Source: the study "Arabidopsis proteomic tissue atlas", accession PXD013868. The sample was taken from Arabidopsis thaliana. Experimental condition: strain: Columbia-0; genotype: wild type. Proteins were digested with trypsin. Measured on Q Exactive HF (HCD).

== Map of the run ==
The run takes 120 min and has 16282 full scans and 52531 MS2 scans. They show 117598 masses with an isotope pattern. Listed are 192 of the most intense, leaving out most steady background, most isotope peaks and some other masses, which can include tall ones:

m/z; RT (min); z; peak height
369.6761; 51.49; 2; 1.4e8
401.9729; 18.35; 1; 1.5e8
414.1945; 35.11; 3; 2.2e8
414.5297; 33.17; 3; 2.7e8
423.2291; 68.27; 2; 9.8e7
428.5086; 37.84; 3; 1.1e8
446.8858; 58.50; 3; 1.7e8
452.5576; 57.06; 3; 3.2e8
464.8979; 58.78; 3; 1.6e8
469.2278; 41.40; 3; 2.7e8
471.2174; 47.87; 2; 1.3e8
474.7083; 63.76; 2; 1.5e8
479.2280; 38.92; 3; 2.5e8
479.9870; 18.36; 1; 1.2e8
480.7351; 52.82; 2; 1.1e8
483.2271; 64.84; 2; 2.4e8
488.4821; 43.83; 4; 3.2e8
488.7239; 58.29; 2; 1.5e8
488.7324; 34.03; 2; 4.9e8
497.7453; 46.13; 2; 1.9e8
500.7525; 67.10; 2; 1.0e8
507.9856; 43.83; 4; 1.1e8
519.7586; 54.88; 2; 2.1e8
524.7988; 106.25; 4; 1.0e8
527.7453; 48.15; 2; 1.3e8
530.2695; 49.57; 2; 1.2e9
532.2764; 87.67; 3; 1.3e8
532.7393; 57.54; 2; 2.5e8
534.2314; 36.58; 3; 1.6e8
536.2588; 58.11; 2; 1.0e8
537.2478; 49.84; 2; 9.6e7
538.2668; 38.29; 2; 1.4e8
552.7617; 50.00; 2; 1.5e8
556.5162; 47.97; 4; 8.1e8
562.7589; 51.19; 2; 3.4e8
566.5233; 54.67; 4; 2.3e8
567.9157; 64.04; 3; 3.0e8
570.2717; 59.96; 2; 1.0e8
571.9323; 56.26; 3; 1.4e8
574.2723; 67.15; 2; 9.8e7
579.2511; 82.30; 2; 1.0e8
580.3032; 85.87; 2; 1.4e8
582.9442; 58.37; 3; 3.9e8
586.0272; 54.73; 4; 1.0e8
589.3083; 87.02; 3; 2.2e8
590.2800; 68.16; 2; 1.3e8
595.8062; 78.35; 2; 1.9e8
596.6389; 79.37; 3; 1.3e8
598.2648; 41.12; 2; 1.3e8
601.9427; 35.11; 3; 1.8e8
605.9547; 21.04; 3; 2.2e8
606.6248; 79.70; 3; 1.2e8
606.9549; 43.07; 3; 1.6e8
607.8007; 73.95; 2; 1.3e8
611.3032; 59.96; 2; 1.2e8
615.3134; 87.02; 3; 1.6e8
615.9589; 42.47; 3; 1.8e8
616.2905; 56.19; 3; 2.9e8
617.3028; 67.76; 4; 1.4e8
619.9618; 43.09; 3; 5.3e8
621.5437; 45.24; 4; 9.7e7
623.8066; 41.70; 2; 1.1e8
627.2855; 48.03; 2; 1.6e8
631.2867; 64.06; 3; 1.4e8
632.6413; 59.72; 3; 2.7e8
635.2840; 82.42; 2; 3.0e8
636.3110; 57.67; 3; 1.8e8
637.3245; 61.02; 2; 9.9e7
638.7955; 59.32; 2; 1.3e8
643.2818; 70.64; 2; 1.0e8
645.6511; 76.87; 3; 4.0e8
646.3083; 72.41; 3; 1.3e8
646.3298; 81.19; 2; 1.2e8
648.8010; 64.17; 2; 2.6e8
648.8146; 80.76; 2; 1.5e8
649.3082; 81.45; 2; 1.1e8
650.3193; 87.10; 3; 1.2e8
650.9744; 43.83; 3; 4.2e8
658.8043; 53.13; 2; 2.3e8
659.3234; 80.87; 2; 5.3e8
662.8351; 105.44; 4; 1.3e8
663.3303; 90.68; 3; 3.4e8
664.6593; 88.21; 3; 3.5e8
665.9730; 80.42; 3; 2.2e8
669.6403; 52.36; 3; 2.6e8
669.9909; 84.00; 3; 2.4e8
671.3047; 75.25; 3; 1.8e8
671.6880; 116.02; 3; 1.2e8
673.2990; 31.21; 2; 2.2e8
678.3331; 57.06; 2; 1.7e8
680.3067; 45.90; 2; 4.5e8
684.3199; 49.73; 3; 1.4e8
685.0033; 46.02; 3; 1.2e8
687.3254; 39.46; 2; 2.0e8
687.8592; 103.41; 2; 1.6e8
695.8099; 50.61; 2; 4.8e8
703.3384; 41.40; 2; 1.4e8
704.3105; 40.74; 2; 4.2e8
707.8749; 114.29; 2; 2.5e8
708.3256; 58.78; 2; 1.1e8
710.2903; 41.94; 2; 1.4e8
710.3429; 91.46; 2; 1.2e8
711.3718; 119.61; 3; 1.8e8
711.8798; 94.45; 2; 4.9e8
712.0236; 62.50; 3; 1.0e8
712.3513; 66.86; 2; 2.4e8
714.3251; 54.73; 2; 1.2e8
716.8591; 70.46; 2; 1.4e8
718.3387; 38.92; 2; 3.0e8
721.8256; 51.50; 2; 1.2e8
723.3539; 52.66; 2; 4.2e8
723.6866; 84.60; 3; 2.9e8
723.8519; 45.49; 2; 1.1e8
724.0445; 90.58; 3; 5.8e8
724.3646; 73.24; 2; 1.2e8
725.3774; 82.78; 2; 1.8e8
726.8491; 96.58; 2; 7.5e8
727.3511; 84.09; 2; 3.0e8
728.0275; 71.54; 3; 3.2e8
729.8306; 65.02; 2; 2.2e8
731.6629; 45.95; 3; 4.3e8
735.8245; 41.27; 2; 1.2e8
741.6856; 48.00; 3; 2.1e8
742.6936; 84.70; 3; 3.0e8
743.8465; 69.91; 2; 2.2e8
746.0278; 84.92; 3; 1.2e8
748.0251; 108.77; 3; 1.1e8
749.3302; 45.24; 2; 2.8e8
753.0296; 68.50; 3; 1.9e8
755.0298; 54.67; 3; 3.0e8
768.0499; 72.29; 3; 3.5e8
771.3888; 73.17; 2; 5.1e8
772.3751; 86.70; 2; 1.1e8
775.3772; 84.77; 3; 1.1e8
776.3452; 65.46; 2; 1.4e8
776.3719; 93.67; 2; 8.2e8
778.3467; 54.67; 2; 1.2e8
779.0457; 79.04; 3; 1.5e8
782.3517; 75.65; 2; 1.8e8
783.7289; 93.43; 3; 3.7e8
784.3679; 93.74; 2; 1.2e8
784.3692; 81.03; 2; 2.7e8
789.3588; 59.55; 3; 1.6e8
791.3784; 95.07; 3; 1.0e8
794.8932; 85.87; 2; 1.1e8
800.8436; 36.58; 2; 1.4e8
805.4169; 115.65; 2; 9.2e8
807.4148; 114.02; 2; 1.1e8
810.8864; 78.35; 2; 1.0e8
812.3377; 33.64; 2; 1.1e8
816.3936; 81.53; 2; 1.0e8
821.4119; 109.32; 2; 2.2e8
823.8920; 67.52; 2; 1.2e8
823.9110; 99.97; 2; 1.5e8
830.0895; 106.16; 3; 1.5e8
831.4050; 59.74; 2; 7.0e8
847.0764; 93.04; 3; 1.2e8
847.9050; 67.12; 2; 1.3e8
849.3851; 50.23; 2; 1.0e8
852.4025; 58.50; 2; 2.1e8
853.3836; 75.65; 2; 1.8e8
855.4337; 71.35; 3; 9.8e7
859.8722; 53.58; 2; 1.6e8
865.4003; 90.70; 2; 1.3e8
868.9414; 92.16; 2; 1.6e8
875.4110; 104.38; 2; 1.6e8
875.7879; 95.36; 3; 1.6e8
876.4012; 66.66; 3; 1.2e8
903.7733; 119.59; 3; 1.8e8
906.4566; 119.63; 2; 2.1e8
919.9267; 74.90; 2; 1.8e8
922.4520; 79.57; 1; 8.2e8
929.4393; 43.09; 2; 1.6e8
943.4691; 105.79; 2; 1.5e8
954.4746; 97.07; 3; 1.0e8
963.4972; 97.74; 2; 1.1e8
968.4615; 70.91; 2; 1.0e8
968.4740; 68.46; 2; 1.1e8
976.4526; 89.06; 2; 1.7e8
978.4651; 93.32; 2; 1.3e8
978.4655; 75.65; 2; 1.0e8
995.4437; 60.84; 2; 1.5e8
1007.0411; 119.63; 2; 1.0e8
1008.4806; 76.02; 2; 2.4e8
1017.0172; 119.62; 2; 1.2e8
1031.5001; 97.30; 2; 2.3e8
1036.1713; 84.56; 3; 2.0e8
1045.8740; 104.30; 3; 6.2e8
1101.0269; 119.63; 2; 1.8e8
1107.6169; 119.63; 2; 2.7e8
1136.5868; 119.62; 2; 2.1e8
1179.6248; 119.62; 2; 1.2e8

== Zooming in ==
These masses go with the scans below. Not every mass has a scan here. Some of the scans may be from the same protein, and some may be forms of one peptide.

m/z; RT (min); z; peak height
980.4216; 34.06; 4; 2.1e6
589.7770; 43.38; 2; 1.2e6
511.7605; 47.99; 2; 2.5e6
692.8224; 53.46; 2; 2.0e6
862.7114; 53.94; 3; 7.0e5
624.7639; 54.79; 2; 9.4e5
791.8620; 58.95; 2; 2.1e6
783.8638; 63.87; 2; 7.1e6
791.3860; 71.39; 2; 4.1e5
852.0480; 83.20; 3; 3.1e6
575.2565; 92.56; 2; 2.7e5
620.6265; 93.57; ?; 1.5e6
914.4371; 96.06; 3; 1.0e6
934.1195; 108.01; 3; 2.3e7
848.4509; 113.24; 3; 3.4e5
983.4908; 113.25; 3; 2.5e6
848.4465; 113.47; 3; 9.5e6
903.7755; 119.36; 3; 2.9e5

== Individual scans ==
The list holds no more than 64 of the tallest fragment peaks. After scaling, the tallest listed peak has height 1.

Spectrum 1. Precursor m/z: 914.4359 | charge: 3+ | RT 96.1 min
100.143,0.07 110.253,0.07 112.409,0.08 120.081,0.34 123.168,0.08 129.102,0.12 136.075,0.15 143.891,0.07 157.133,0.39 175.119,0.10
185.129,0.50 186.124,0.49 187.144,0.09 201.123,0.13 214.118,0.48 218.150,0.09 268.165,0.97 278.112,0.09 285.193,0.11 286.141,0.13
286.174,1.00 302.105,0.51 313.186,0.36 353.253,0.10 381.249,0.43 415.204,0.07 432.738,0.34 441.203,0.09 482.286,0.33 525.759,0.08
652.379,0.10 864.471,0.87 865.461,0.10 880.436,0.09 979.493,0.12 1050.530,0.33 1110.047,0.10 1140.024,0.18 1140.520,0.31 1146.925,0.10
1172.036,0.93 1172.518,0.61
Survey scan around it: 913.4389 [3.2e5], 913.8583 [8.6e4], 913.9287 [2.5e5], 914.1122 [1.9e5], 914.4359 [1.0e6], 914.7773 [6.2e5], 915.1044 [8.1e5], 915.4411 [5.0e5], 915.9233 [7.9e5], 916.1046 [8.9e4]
Matched peaks:
175.119	y(1) +R
482.286	y(4) +HAV
652.379	y(6) +AV
864.471	y(8) +PD
432.738	y(8)++
979.493	y(9) +D
1050.530	y(10) +A
1172.036	y(22)++
185.129	b(2) +AI
286.174	b(3) +T
1140.024	y(22)-CH4SO++
268.165	b(3)-H2O
381.249	b(4)-H2O
157.133	a(2)
286.141	internal VAD
1140.520	y(22)-CH4SO++ iso1
Peptide: AITLPGEGEIMDM(+15.99)M(+15.99)AVADPDAVHAVR
Confidence in the match: 35%
Lower-ranked matches: AITLPGEGEIM(+15.99)DMM(+15.99)AVADPDAVHAVR (prob. 30%); AITLPGEGEIM(+15.99)DM(+15.99)MAVADPDAVHAVR (prob. 20%)
The doubt is over which residue is modified.

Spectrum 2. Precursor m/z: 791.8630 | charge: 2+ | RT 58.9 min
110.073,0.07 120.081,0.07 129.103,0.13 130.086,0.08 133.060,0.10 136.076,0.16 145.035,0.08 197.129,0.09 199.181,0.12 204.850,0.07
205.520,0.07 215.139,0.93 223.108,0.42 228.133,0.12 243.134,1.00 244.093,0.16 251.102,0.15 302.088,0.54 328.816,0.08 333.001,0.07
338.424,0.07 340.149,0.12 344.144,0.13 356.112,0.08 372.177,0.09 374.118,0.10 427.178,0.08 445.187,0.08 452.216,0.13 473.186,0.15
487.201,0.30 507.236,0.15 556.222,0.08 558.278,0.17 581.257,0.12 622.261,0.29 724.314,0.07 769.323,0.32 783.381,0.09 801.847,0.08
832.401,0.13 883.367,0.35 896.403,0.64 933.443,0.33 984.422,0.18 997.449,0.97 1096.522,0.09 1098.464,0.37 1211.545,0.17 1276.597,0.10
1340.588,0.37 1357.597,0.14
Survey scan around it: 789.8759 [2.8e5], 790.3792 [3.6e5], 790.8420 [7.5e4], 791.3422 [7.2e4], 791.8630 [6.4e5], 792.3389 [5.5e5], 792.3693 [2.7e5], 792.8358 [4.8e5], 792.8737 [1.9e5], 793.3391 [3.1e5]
Matched peaks:
452.216	y(4)
581.257	y(5) +E
896.403	y(8) +SEV
997.449	y(9) +T
1096.522	y(10) +V
1211.545	y(11) +D
1340.588	y(12) +E
243.134	b(2) +IE
372.177	b(3) +E
487.201	b(4) +D
129.103	y(1)-H2O
130.086	y(1)-NH3
832.401	y(8)-CH4SO
1276.597	y(12)-CH4SO
215.139	a(2)
344.144	internal EDV
374.118	internal EED
473.186	internal EEDV
Peptide: IEEDVTSEVEM(+15.99)ASK
Confidence in the match: 99%
Lower-ranked matches: none in contention

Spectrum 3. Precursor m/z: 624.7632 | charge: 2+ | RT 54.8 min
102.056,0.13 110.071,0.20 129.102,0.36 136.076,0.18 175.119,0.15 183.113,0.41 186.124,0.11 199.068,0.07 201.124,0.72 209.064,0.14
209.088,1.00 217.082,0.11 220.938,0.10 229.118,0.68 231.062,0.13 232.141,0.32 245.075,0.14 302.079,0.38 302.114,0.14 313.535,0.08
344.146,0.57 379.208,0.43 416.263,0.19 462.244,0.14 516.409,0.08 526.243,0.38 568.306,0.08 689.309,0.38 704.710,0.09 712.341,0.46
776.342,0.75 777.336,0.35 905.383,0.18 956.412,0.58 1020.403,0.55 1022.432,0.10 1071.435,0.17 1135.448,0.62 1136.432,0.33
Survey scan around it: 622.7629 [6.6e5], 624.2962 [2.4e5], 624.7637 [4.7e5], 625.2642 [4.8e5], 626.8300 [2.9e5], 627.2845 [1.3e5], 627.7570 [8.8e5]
Matched peaks:
175.119	y(1) +R
232.141	y(2) +G
379.208	y(3) +F
526.243	y(4) +M(+15.99)
689.309	y(5) +Y
776.342	y(6) +S
905.383	y(7) +E
1020.403	y(8) +D
1135.448	y(9) +D
229.118	b(2) +LD
344.146	b(3) +D
462.244	y(4)-CH4SO
712.341	y(6)-CH4SO
956.412	y(8)-CH4SO
1071.435	y(9)-CH4SO
201.124	a(2)
217.082	internal ES
231.062	internal DD
245.075	internal DE
102.056	immonium E
136.076	immonium Y
Peptide: LDDESYM(+15.99)FGR
Confidence in the match: 99%
Lower-ranked matches: none in contention

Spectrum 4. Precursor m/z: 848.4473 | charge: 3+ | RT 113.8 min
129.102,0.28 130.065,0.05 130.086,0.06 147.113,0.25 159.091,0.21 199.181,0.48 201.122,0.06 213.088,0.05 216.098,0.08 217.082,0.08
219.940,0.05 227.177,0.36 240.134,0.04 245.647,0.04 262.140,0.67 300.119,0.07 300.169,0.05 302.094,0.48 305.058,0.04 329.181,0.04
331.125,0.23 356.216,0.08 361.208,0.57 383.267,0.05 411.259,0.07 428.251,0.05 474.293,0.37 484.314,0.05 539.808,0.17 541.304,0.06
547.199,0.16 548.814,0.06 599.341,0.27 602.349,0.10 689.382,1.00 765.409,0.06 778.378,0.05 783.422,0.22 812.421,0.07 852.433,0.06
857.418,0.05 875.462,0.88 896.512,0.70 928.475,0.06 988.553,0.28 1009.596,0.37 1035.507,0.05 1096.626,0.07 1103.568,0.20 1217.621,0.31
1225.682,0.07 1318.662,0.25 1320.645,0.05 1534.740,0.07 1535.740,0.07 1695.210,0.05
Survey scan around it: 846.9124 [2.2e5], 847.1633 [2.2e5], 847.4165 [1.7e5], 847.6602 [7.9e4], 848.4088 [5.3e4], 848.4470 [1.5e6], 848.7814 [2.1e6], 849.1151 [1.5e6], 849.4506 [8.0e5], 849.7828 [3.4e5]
Matched peaks:
147.113	y(1) +K
262.140	y(2) +D
361.208	y(3) +V
474.293	y(4) +I
602.349	y(5) +Q
689.382	y(6) +S
875.462	y(7) +W
988.553	y(8) +L
1103.568	y(9) +D
1217.621	y(10) +N
1318.662	y(11) +T
1534.740	y(13) +SE
227.177	b(2) +LL
356.216	b(3) +E
484.314	b(4) +K
599.341	b(5) +D
300.169	b(5)++
783.422	b(7) +PS
896.512	b(8) +L
1009.596	b(9) +L
1096.626	b(10) +S
548.814	b(10)++
1225.682	b(11) +E
1035.507	b(18)++
129.102	y(1)-H2O
130.086	y(1)-NH3
765.409	b(7)-H2O
539.808	b(10)-H2O++
199.181	a(2)
201.122	internal SL
213.088	internal DP
216.098	internal TN
217.082	internal SE
300.119	internal DPS
329.181	internal SQI
331.125	internal TND
411.259	internal PSLL
428.251	internal SQIV
159.091	immonium W
1535.740	y(13) iso1
Peptide: LLEKDPSLLSETNDLWSQIVDK
Confidence in the match: 99%
Lower-ranked matches: none in contention

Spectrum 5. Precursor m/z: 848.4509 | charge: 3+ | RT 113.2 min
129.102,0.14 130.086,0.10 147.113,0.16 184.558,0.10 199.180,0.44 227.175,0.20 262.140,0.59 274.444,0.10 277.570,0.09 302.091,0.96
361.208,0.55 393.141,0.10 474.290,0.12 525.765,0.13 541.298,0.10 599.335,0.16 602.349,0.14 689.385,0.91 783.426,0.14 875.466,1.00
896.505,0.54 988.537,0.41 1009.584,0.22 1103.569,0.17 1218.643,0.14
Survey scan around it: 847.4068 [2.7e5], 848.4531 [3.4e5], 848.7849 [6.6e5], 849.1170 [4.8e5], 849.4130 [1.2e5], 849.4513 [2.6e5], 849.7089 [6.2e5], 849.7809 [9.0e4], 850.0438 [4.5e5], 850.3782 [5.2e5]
Same precursor as scan 4. Recurring here: scan 4's y(2), y(3), y(4), y(5), y(6), y(7), y(8) and y(9).
Matched peaks:
147.113	y(1) +K
262.140	y(2) +D
361.208	y(3) +V
474.290	y(4) +I
602.349	y(5) +Q
689.385	y(6) +S
875.466	y(7) +W
988.537	y(8) +L
1103.569	y(9) +D
227.175	b(2) +LL
599.335	b(5) +EKD
783.426	b(7) +PS
896.505	b(8) +L
1009.584	b(9) +L
129.102	y(1)-H2O
130.086	y(1)-NH3
199.180	a(2)
Peptide: LLEKDPSLLSETNDLWSQIVDK
Confidence in the match: 90%
Lower-ranked matches: none in contention

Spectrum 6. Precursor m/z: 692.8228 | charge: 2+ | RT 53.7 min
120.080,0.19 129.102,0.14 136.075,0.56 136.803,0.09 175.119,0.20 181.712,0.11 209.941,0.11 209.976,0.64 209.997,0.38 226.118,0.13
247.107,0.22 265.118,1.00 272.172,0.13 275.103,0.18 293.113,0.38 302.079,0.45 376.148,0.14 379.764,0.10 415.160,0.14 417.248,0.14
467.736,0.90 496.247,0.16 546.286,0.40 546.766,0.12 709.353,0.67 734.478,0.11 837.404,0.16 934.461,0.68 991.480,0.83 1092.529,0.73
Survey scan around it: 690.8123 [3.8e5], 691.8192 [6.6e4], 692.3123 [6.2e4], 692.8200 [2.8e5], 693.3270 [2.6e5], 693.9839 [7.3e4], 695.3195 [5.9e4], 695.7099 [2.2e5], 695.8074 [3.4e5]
Matched peaks:
175.119	y(1) +R
417.248	y(3) +IE
546.286	y(4) +E
709.353	y(5) +Y
837.404	y(6) +Q
934.461	y(7) +P
467.736	y(7)++
991.480	y(8) +G
496.247	y(8)++
1092.529	y(9) +T
546.766	y(9)++
293.113	b(2) +EY
275.103	b(2)-H2O
376.148	b(3)-H2O
265.118	a(2)
226.118	internal PQ
136.075	immonium Y
Peptide: EYTGPQYEIER
Confidence in the match: 99%
Lower-ranked matches: none in contention

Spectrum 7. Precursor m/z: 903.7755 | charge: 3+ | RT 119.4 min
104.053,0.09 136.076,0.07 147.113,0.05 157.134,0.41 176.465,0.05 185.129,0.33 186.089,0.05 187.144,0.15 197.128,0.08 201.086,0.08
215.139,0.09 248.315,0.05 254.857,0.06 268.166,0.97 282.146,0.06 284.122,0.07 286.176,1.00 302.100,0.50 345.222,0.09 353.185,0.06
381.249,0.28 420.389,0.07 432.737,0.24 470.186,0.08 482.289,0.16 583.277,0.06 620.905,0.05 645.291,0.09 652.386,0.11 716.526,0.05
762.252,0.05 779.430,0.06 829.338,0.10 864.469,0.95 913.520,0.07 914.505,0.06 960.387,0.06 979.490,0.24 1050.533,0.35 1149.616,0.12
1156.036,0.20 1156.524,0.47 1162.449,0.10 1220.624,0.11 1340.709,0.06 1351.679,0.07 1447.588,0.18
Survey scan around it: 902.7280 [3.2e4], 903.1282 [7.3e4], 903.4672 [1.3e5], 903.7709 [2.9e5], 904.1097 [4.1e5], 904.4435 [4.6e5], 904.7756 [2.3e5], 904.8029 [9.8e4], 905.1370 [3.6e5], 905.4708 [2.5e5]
Matched peaks:
345.222	y(3) +AVR
482.289	y(4) +H
652.386	y(6) +AV
864.469	y(8) +PD
432.737	y(8)++
979.490	y(9) +D
1050.533	y(10) +A
1149.616	y(11) +V
1220.624	y(12) +A
1351.679	y(13) +M
1156.036	y(22)++
185.129	b(2) +AI
286.176	b(3) +T
268.166	b(3)-H2O
381.249	b(4)-H2O
157.134	a(2)
187.144	internal IT-CO
197.128	internal IT-H2O
215.139	internal IT
284.122	internal PGE
470.186	internal PGEGE
104.053	immonium M
Peptide: AITLPGEGEIMDMMAVADPDAVHAVR
Confidence in the match: 90%
Lower-ranked matches: none in contention

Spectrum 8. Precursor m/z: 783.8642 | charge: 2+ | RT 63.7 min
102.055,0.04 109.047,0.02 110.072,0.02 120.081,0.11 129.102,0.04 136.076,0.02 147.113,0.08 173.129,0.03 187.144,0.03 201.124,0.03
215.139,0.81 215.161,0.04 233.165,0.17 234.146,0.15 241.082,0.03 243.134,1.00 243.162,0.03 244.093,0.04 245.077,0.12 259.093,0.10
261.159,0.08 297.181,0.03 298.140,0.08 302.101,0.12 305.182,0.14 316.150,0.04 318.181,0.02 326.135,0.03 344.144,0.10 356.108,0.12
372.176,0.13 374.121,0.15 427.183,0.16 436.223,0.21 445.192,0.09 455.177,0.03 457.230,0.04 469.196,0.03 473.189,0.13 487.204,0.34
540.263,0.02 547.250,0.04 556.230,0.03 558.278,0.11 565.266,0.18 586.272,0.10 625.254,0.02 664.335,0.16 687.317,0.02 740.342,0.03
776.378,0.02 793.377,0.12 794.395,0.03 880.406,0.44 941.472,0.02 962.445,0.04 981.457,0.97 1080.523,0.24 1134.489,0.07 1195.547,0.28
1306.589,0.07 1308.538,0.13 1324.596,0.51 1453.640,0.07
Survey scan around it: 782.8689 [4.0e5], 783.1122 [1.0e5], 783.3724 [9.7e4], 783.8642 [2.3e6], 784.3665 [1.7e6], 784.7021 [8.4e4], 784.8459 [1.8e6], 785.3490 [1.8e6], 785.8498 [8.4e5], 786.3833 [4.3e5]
Relative to scan 2, this peptide measures about 16.00 Da lighter. Recurring here: scan 2's b(2), b(3) and b(4). Shifted by that mass: that scan's y(4) to 436.223, y(5) to 565.266, y(8) to 880.406, y(9) to 981.457, y(10) to 1080.523.
Matched peaks:
147.113	y(1) +K
234.146	y(2) +S
305.182	y(3) +A
436.223	y(4) +M
565.266	y(5) +E
664.335	y(6) +V
793.377	y(7) +E
880.406	y(8) +S
981.457	y(9) +T
1080.523	y(10) +V
1195.547	y(11) +D
1324.596	y(12) +E
1453.640	y(13) +E
243.134	b(2) +IE
372.176	b(3) +E
487.204	b(4) +D
586.272	b(5) +V
687.317	b(6) +T
129.102	y(1)-H2O
547.250	y(5)-H2O
1306.589	y(12)-H2O
469.196	b(4)-H2O
215.139	a(2)
558.278	a(5)
173.129	internal VT-CO
201.124	internal VT
241.082	internal EE-H2O
245.077	internal ED
259.093	internal EE
298.140	internal DVT-H2O
316.150	internal DVT
326.135	internal EDV-H2O
344.144	internal EDV
356.108	internal EED-H2O
374.121	internal EED
445.192	internal EDVT
473.189	internal EEDV
102.055	immonium E
Peptide: IEEDVTSEVEMASK
Confidence in the match: 99%
Lower-ranked matches: none in contention

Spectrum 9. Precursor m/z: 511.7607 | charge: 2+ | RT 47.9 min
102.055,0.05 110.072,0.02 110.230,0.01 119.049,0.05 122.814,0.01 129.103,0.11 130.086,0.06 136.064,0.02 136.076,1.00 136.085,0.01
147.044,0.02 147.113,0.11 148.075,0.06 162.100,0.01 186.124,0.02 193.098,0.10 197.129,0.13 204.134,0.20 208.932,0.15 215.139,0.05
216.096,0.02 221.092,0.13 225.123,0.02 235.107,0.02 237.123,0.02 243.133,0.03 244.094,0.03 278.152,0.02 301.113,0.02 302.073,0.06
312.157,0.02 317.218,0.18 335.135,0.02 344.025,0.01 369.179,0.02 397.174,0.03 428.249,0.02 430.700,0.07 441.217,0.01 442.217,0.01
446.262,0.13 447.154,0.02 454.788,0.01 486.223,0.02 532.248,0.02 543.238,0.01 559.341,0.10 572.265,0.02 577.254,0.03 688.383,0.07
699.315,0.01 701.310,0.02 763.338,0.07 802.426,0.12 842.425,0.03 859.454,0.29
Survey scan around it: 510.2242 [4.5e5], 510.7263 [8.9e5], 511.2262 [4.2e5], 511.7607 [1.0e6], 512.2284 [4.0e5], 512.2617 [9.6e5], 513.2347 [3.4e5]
Matched peaks:
147.113	y(1) +K
204.134	y(2) +G
317.218	y(3) +I
446.262	y(4) +E
559.341	y(5) +I
688.383	y(6) +E
802.426	y(7) +N
859.454	y(8) +G
221.092	b(2) +YG
335.135	b(3) +N
577.254	b(5) +EI
129.103	y(1)-H2O
130.086	y(1)-NH3
186.124	y(2)-H2O
428.249	y(4)-H2O
842.425	y(8)-NH3
447.154	b(4)-NH3
193.098	a(2)
215.139	internal EI-CO
216.096	internal NE-CO
225.123	internal EI-H2O
243.133	internal EI
244.094	internal NE
301.113	internal GNE
102.055	immonium E
136.076	immonium Y
Peptide: YGNEIEIGK
Confidence in the match: 99%
Lower-ranked matches: none in contention

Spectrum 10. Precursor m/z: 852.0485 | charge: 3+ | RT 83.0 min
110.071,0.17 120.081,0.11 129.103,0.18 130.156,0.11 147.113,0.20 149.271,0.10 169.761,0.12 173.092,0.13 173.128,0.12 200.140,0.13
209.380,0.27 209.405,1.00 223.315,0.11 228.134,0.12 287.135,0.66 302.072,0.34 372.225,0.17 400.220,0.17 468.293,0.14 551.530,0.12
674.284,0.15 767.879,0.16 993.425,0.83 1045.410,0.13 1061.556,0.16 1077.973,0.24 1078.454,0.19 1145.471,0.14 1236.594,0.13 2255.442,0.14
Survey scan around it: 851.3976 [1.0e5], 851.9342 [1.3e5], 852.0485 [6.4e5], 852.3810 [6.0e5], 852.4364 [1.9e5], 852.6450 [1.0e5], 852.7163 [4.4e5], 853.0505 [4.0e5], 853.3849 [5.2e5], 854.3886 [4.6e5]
Matched peaks:
147.113	y(1) +K
993.425	y(8)
1077.973	y(18)++
173.092	b(2) +AT
287.135	b(3) +N
400.220	b(4) +I
129.103	y(1)-H2O
372.225	a(4)
Peptide: ATNIDDVDKTMDEINEQTENMK
Confidence in the match: 60%
Lower-ranked matches: none in contention

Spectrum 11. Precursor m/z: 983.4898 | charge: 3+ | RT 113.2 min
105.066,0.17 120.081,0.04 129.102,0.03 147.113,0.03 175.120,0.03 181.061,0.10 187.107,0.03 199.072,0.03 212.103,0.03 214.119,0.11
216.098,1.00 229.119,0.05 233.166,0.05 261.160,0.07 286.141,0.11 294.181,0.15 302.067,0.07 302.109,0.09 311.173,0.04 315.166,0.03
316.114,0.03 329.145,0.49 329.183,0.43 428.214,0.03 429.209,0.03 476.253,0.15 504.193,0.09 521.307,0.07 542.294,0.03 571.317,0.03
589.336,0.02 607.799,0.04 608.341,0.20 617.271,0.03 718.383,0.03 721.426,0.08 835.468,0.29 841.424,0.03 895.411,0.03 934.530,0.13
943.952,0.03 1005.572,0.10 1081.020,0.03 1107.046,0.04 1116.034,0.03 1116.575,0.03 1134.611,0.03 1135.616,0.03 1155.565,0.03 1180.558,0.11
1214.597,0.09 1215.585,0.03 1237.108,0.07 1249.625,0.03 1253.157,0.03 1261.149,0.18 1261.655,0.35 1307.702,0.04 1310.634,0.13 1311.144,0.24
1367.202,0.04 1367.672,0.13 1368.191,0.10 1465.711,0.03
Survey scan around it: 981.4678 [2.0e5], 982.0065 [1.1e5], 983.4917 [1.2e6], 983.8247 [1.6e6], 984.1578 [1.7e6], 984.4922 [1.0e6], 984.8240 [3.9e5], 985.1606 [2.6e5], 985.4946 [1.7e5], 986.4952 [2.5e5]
Matched peaks:
147.113	y(1) +K
294.181	y(2) +F
521.307	y(4) +NI
261.160	y(4)++
608.341	y(5) +S
721.426	y(6) +I
835.468	y(7) +N
934.530	y(8) +V
1005.572	y(9) +A
1134.611	y(10) +E
1249.625	y(11) +D
1465.711	y(13) +SE
943.952	y(17)++
1116.034	y(20)++ +ALC(+57.02)
1180.558	y(21)++ +E
1237.108	y(22)++ +I
1310.634	y(23)++ +F
1367.202	y(24)++ +I
216.098	b(2) +SQ
329.183	b(3) +I
476.253	b(4) +F
589.336	b(5) +I
718.383	b(6) +E
1214.597	b(22)++
129.102	y(1)-H2O
1107.046	y(20)-H2O++
199.072	b(2)-NH3
311.173	b(3)-H2O
571.317	b(5)-H2O
214.119	internal VN
315.166	internal NLS
316.114	internal DEA
429.209	internal NISN
120.081	immonium F
1135.616	y(10) iso1
1311.144	y(23)++ iso1
Peptide: SQIFIEALC(+57.02)HGNLSEDEAVNISNIFK
Confidence in the match: 99%
Lower-ranked matches: none in contention

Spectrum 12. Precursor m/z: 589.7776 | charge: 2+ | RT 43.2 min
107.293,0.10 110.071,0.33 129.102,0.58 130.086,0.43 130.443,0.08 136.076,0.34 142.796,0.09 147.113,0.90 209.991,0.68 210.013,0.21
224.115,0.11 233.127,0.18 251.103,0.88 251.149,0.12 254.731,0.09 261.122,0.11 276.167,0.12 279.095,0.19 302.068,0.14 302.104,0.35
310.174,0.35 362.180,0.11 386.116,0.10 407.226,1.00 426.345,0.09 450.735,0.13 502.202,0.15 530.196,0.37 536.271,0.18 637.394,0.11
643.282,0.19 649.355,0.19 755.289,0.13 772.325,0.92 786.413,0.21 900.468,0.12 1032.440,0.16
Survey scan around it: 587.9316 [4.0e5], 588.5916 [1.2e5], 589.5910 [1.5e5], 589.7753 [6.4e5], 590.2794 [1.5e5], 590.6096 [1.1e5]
Matched peaks:
147.113	y(1) +K
310.174	y(2) +Y
407.226	y(3) +P
536.271	y(4) +E
649.355	y(5) +L
786.413	y(6) +H
450.735	y(7)++ +N
279.095	b(2) +DY
530.196	b(4) +NH
643.282	b(5) +L
772.325	b(6) +E
1032.440	b(8) +PY
129.102	y(1)-H2O
130.086	y(1)-NH3
251.103	a(2)
502.202	a(4)
233.127	internal PY-CO
251.149	internal HL
261.122	internal PY
110.071	immonium H
136.076	immonium Y
Peptide: DYNHLEPYK
Confidence in the match: 99%
Lower-ranked matches: none in contention

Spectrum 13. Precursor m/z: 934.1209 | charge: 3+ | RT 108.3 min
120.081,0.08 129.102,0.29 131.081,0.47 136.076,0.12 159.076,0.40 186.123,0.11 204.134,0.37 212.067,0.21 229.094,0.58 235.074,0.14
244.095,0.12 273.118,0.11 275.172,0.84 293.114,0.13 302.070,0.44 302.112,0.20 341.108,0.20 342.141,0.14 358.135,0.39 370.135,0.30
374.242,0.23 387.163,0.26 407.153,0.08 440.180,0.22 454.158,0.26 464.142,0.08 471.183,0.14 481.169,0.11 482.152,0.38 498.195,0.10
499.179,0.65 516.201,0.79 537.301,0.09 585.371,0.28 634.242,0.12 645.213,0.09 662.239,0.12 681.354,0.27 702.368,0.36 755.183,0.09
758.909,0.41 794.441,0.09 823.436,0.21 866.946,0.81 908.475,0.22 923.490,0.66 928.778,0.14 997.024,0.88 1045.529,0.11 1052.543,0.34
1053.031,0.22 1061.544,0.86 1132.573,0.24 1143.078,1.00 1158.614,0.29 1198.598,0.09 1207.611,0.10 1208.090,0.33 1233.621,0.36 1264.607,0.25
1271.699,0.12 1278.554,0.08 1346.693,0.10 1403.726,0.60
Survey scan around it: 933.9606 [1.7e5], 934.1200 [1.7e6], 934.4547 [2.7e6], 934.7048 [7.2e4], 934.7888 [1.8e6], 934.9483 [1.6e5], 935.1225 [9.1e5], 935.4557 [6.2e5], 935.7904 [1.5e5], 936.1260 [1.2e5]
Matched peaks:
204.134	y(2) +GK
275.172	y(3) +A
374.242	y(4) +V
537.301	y(5) +Y
681.354	y(7) +GS
794.441	y(8) +L
908.475	y(9) +N
1045.529	y(10) +H
1132.573	y(11) +S
1233.621	y(12) +T
1346.693	y(13) +L
1403.726	y(14) +G
702.368	y(14)++
758.909	y(15)++ +I
823.436	y(16)++ +E
866.946	y(17)++ +S
923.490	y(18)++ +L
997.024	y(19)++ +F
1061.544	y(20)++ +E
1143.078	y(21)++ +Y
1207.611	y(22)++ +E
1264.607	y(23)++ +N
159.076	b(2) +SA
273.118	b(3) +N
387.163	b(4) +N
516.201	b(5) +E
129.102	y(1)-H2O
186.123	y(2)-H2O
1052.543	y(20)-H2O++
1053.031	y(20)-NH3++
1198.598	y(22)-H2O++
370.135	b(4)-NH3
498.195	b(5)-H2O
499.179	b(5)-NH3
662.239	b(6)-NH3
131.081	a(2)
229.094	internal NN
244.095	internal NE
293.114	internal EY
358.135	internal NNE
407.153	internal NEY
440.180	internal YEF
120.081	immonium F
136.076	immonium Y
Peptide: SANNEYEFLSEIGLTSHNLGSYVAGK
Confidence in the match: 99%
Lower-ranked matches: none in contention

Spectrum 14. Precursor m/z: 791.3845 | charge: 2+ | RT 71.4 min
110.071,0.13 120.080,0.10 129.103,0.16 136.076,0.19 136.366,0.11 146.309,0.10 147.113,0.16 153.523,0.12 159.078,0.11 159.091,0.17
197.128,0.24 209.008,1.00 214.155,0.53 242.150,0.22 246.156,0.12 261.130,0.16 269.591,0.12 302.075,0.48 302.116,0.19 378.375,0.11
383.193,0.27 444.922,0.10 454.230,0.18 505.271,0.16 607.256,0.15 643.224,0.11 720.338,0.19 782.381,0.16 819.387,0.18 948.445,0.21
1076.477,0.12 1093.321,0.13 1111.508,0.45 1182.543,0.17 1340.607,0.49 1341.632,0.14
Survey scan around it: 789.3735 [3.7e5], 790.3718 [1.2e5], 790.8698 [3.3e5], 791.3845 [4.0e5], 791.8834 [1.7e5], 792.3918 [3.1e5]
Matched peaks:
147.113	y(1) +K
607.256	y(5)
720.338	y(6) +L
948.445	y(8) +EV
1111.508	y(9) +Y
1182.543	y(10) +A
1340.607	y(12) +SA
242.150	b(2) +QI
129.103	y(1)-H2O
383.193	b(4)-NH3
454.230	b(5)-NH3
214.155	a(2)
782.381	prec-H2O++
136.076	immonium Y
Peptide: QISAAYEVLSDEEK
Confidence in the match: 99%
Lower-ranked matches: none in contention

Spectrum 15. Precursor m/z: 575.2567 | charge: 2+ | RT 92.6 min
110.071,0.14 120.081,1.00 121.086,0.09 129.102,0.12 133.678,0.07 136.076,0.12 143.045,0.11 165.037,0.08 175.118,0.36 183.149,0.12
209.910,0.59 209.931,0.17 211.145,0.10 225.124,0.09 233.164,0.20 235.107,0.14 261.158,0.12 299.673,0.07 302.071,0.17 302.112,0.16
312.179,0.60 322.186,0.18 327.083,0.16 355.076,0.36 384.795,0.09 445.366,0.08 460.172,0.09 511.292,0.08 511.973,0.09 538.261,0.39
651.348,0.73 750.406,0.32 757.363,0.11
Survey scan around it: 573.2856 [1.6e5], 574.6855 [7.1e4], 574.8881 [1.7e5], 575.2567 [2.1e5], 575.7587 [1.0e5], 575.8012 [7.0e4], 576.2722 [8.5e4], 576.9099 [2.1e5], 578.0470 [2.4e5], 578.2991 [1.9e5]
Matched peaks: no ion series assigned
Peptide: no confident match

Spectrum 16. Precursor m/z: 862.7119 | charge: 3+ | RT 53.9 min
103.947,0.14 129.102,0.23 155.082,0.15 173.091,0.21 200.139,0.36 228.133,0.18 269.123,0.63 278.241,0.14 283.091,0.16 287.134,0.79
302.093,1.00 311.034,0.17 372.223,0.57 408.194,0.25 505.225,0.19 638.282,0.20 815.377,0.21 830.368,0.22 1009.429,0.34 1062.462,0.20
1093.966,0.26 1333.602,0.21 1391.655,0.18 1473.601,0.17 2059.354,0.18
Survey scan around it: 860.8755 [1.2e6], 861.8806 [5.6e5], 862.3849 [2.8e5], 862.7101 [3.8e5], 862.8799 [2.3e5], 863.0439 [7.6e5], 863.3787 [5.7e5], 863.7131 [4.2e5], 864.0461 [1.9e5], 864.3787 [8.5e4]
Matched peaks:
408.194	y(3) +NM(+15.99)K
269.123	y(4)++ +E
638.282	y(5) +T
1009.429	y(8) +NEQ
505.225	y(8)++
1093.966	y(18)++
173.091	b(2) +AT
287.134	b(3) +N
129.102	y(1)-H2O
155.082	b(2)-H2O
200.139	internal NI-CO
228.133	internal NI
Peptide: ATNIDDVDKTM(+15.99)DEINEQTENM(+15.99)K
Confidence in the match: 90%
Lower-ranked matches: none in contention

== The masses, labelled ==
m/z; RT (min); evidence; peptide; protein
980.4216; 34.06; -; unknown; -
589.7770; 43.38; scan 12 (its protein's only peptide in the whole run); DYNHLEPYK; T1G12.5 (rests on one peptide)
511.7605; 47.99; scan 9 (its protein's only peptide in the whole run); YGNEIEIGK; AKR4C11 (rests on one peptide)
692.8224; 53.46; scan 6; EYTGPQYEIER; FTSHI1
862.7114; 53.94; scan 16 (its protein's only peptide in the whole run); ATNIDDVDKTM(+15.99)DEINEQTENM(+15.99)K; VPS32.1 (or a close relative) (rests on one peptide)
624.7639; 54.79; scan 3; LDDESYM(+15.99)FGR; FTSHI1
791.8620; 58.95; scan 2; IEEDVTSEVEM(+15.99)ASK; IQD32
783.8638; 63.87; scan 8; IEEDVTSEVEMASK; IQD32
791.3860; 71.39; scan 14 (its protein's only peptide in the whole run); QISAAYEVLSDEEK; hypothetical protein (A0A7G2ELI0) (rests on one peptide)
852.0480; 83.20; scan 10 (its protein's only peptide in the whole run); ATNIDDVDKTMDEINEQTENMK (uncertain); VPS32.1 (or a close relative), if the peptide is right (rests on one peptide)
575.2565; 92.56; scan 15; unknown; -
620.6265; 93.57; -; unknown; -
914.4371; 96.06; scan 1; AITLPGEGEIMDM(+15.99)M(+15.99)AVADPDAVHAVR (site uncertain); MPA1
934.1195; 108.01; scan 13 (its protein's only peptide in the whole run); SANNEYEFLSEIGLTSHNLGSYVAGK; ALDH7B4 (rests on one peptide)
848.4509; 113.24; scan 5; LLEKDPSLLSETNDLWSQIVDK; At1g06900
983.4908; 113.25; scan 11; SQIFIEALC(+57.02)HGNLSEDEAVNISNIFK; At1g06900
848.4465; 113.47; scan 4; LLEKDPSLLSETNDLWSQIVDK; At1g06900
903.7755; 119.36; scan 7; AITLPGEGEIMDMMAVADPDAVHAVR; MPA1

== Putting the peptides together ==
- Scans 3 and 6: 2 peptides of Probable inactive ATP-dependent zinc metalloprotease FTSHI 1, chloroplastic (FTSHI1, O22993). These scans cover residues 246-256 and 742-751 of its 946 residues.
- Scans 4, 5 and 11: 2 peptides of Nardilysin-like (At1g06900, F4HNU6). These scans cover residues 748-773 and 922-943 of its 1024 residues.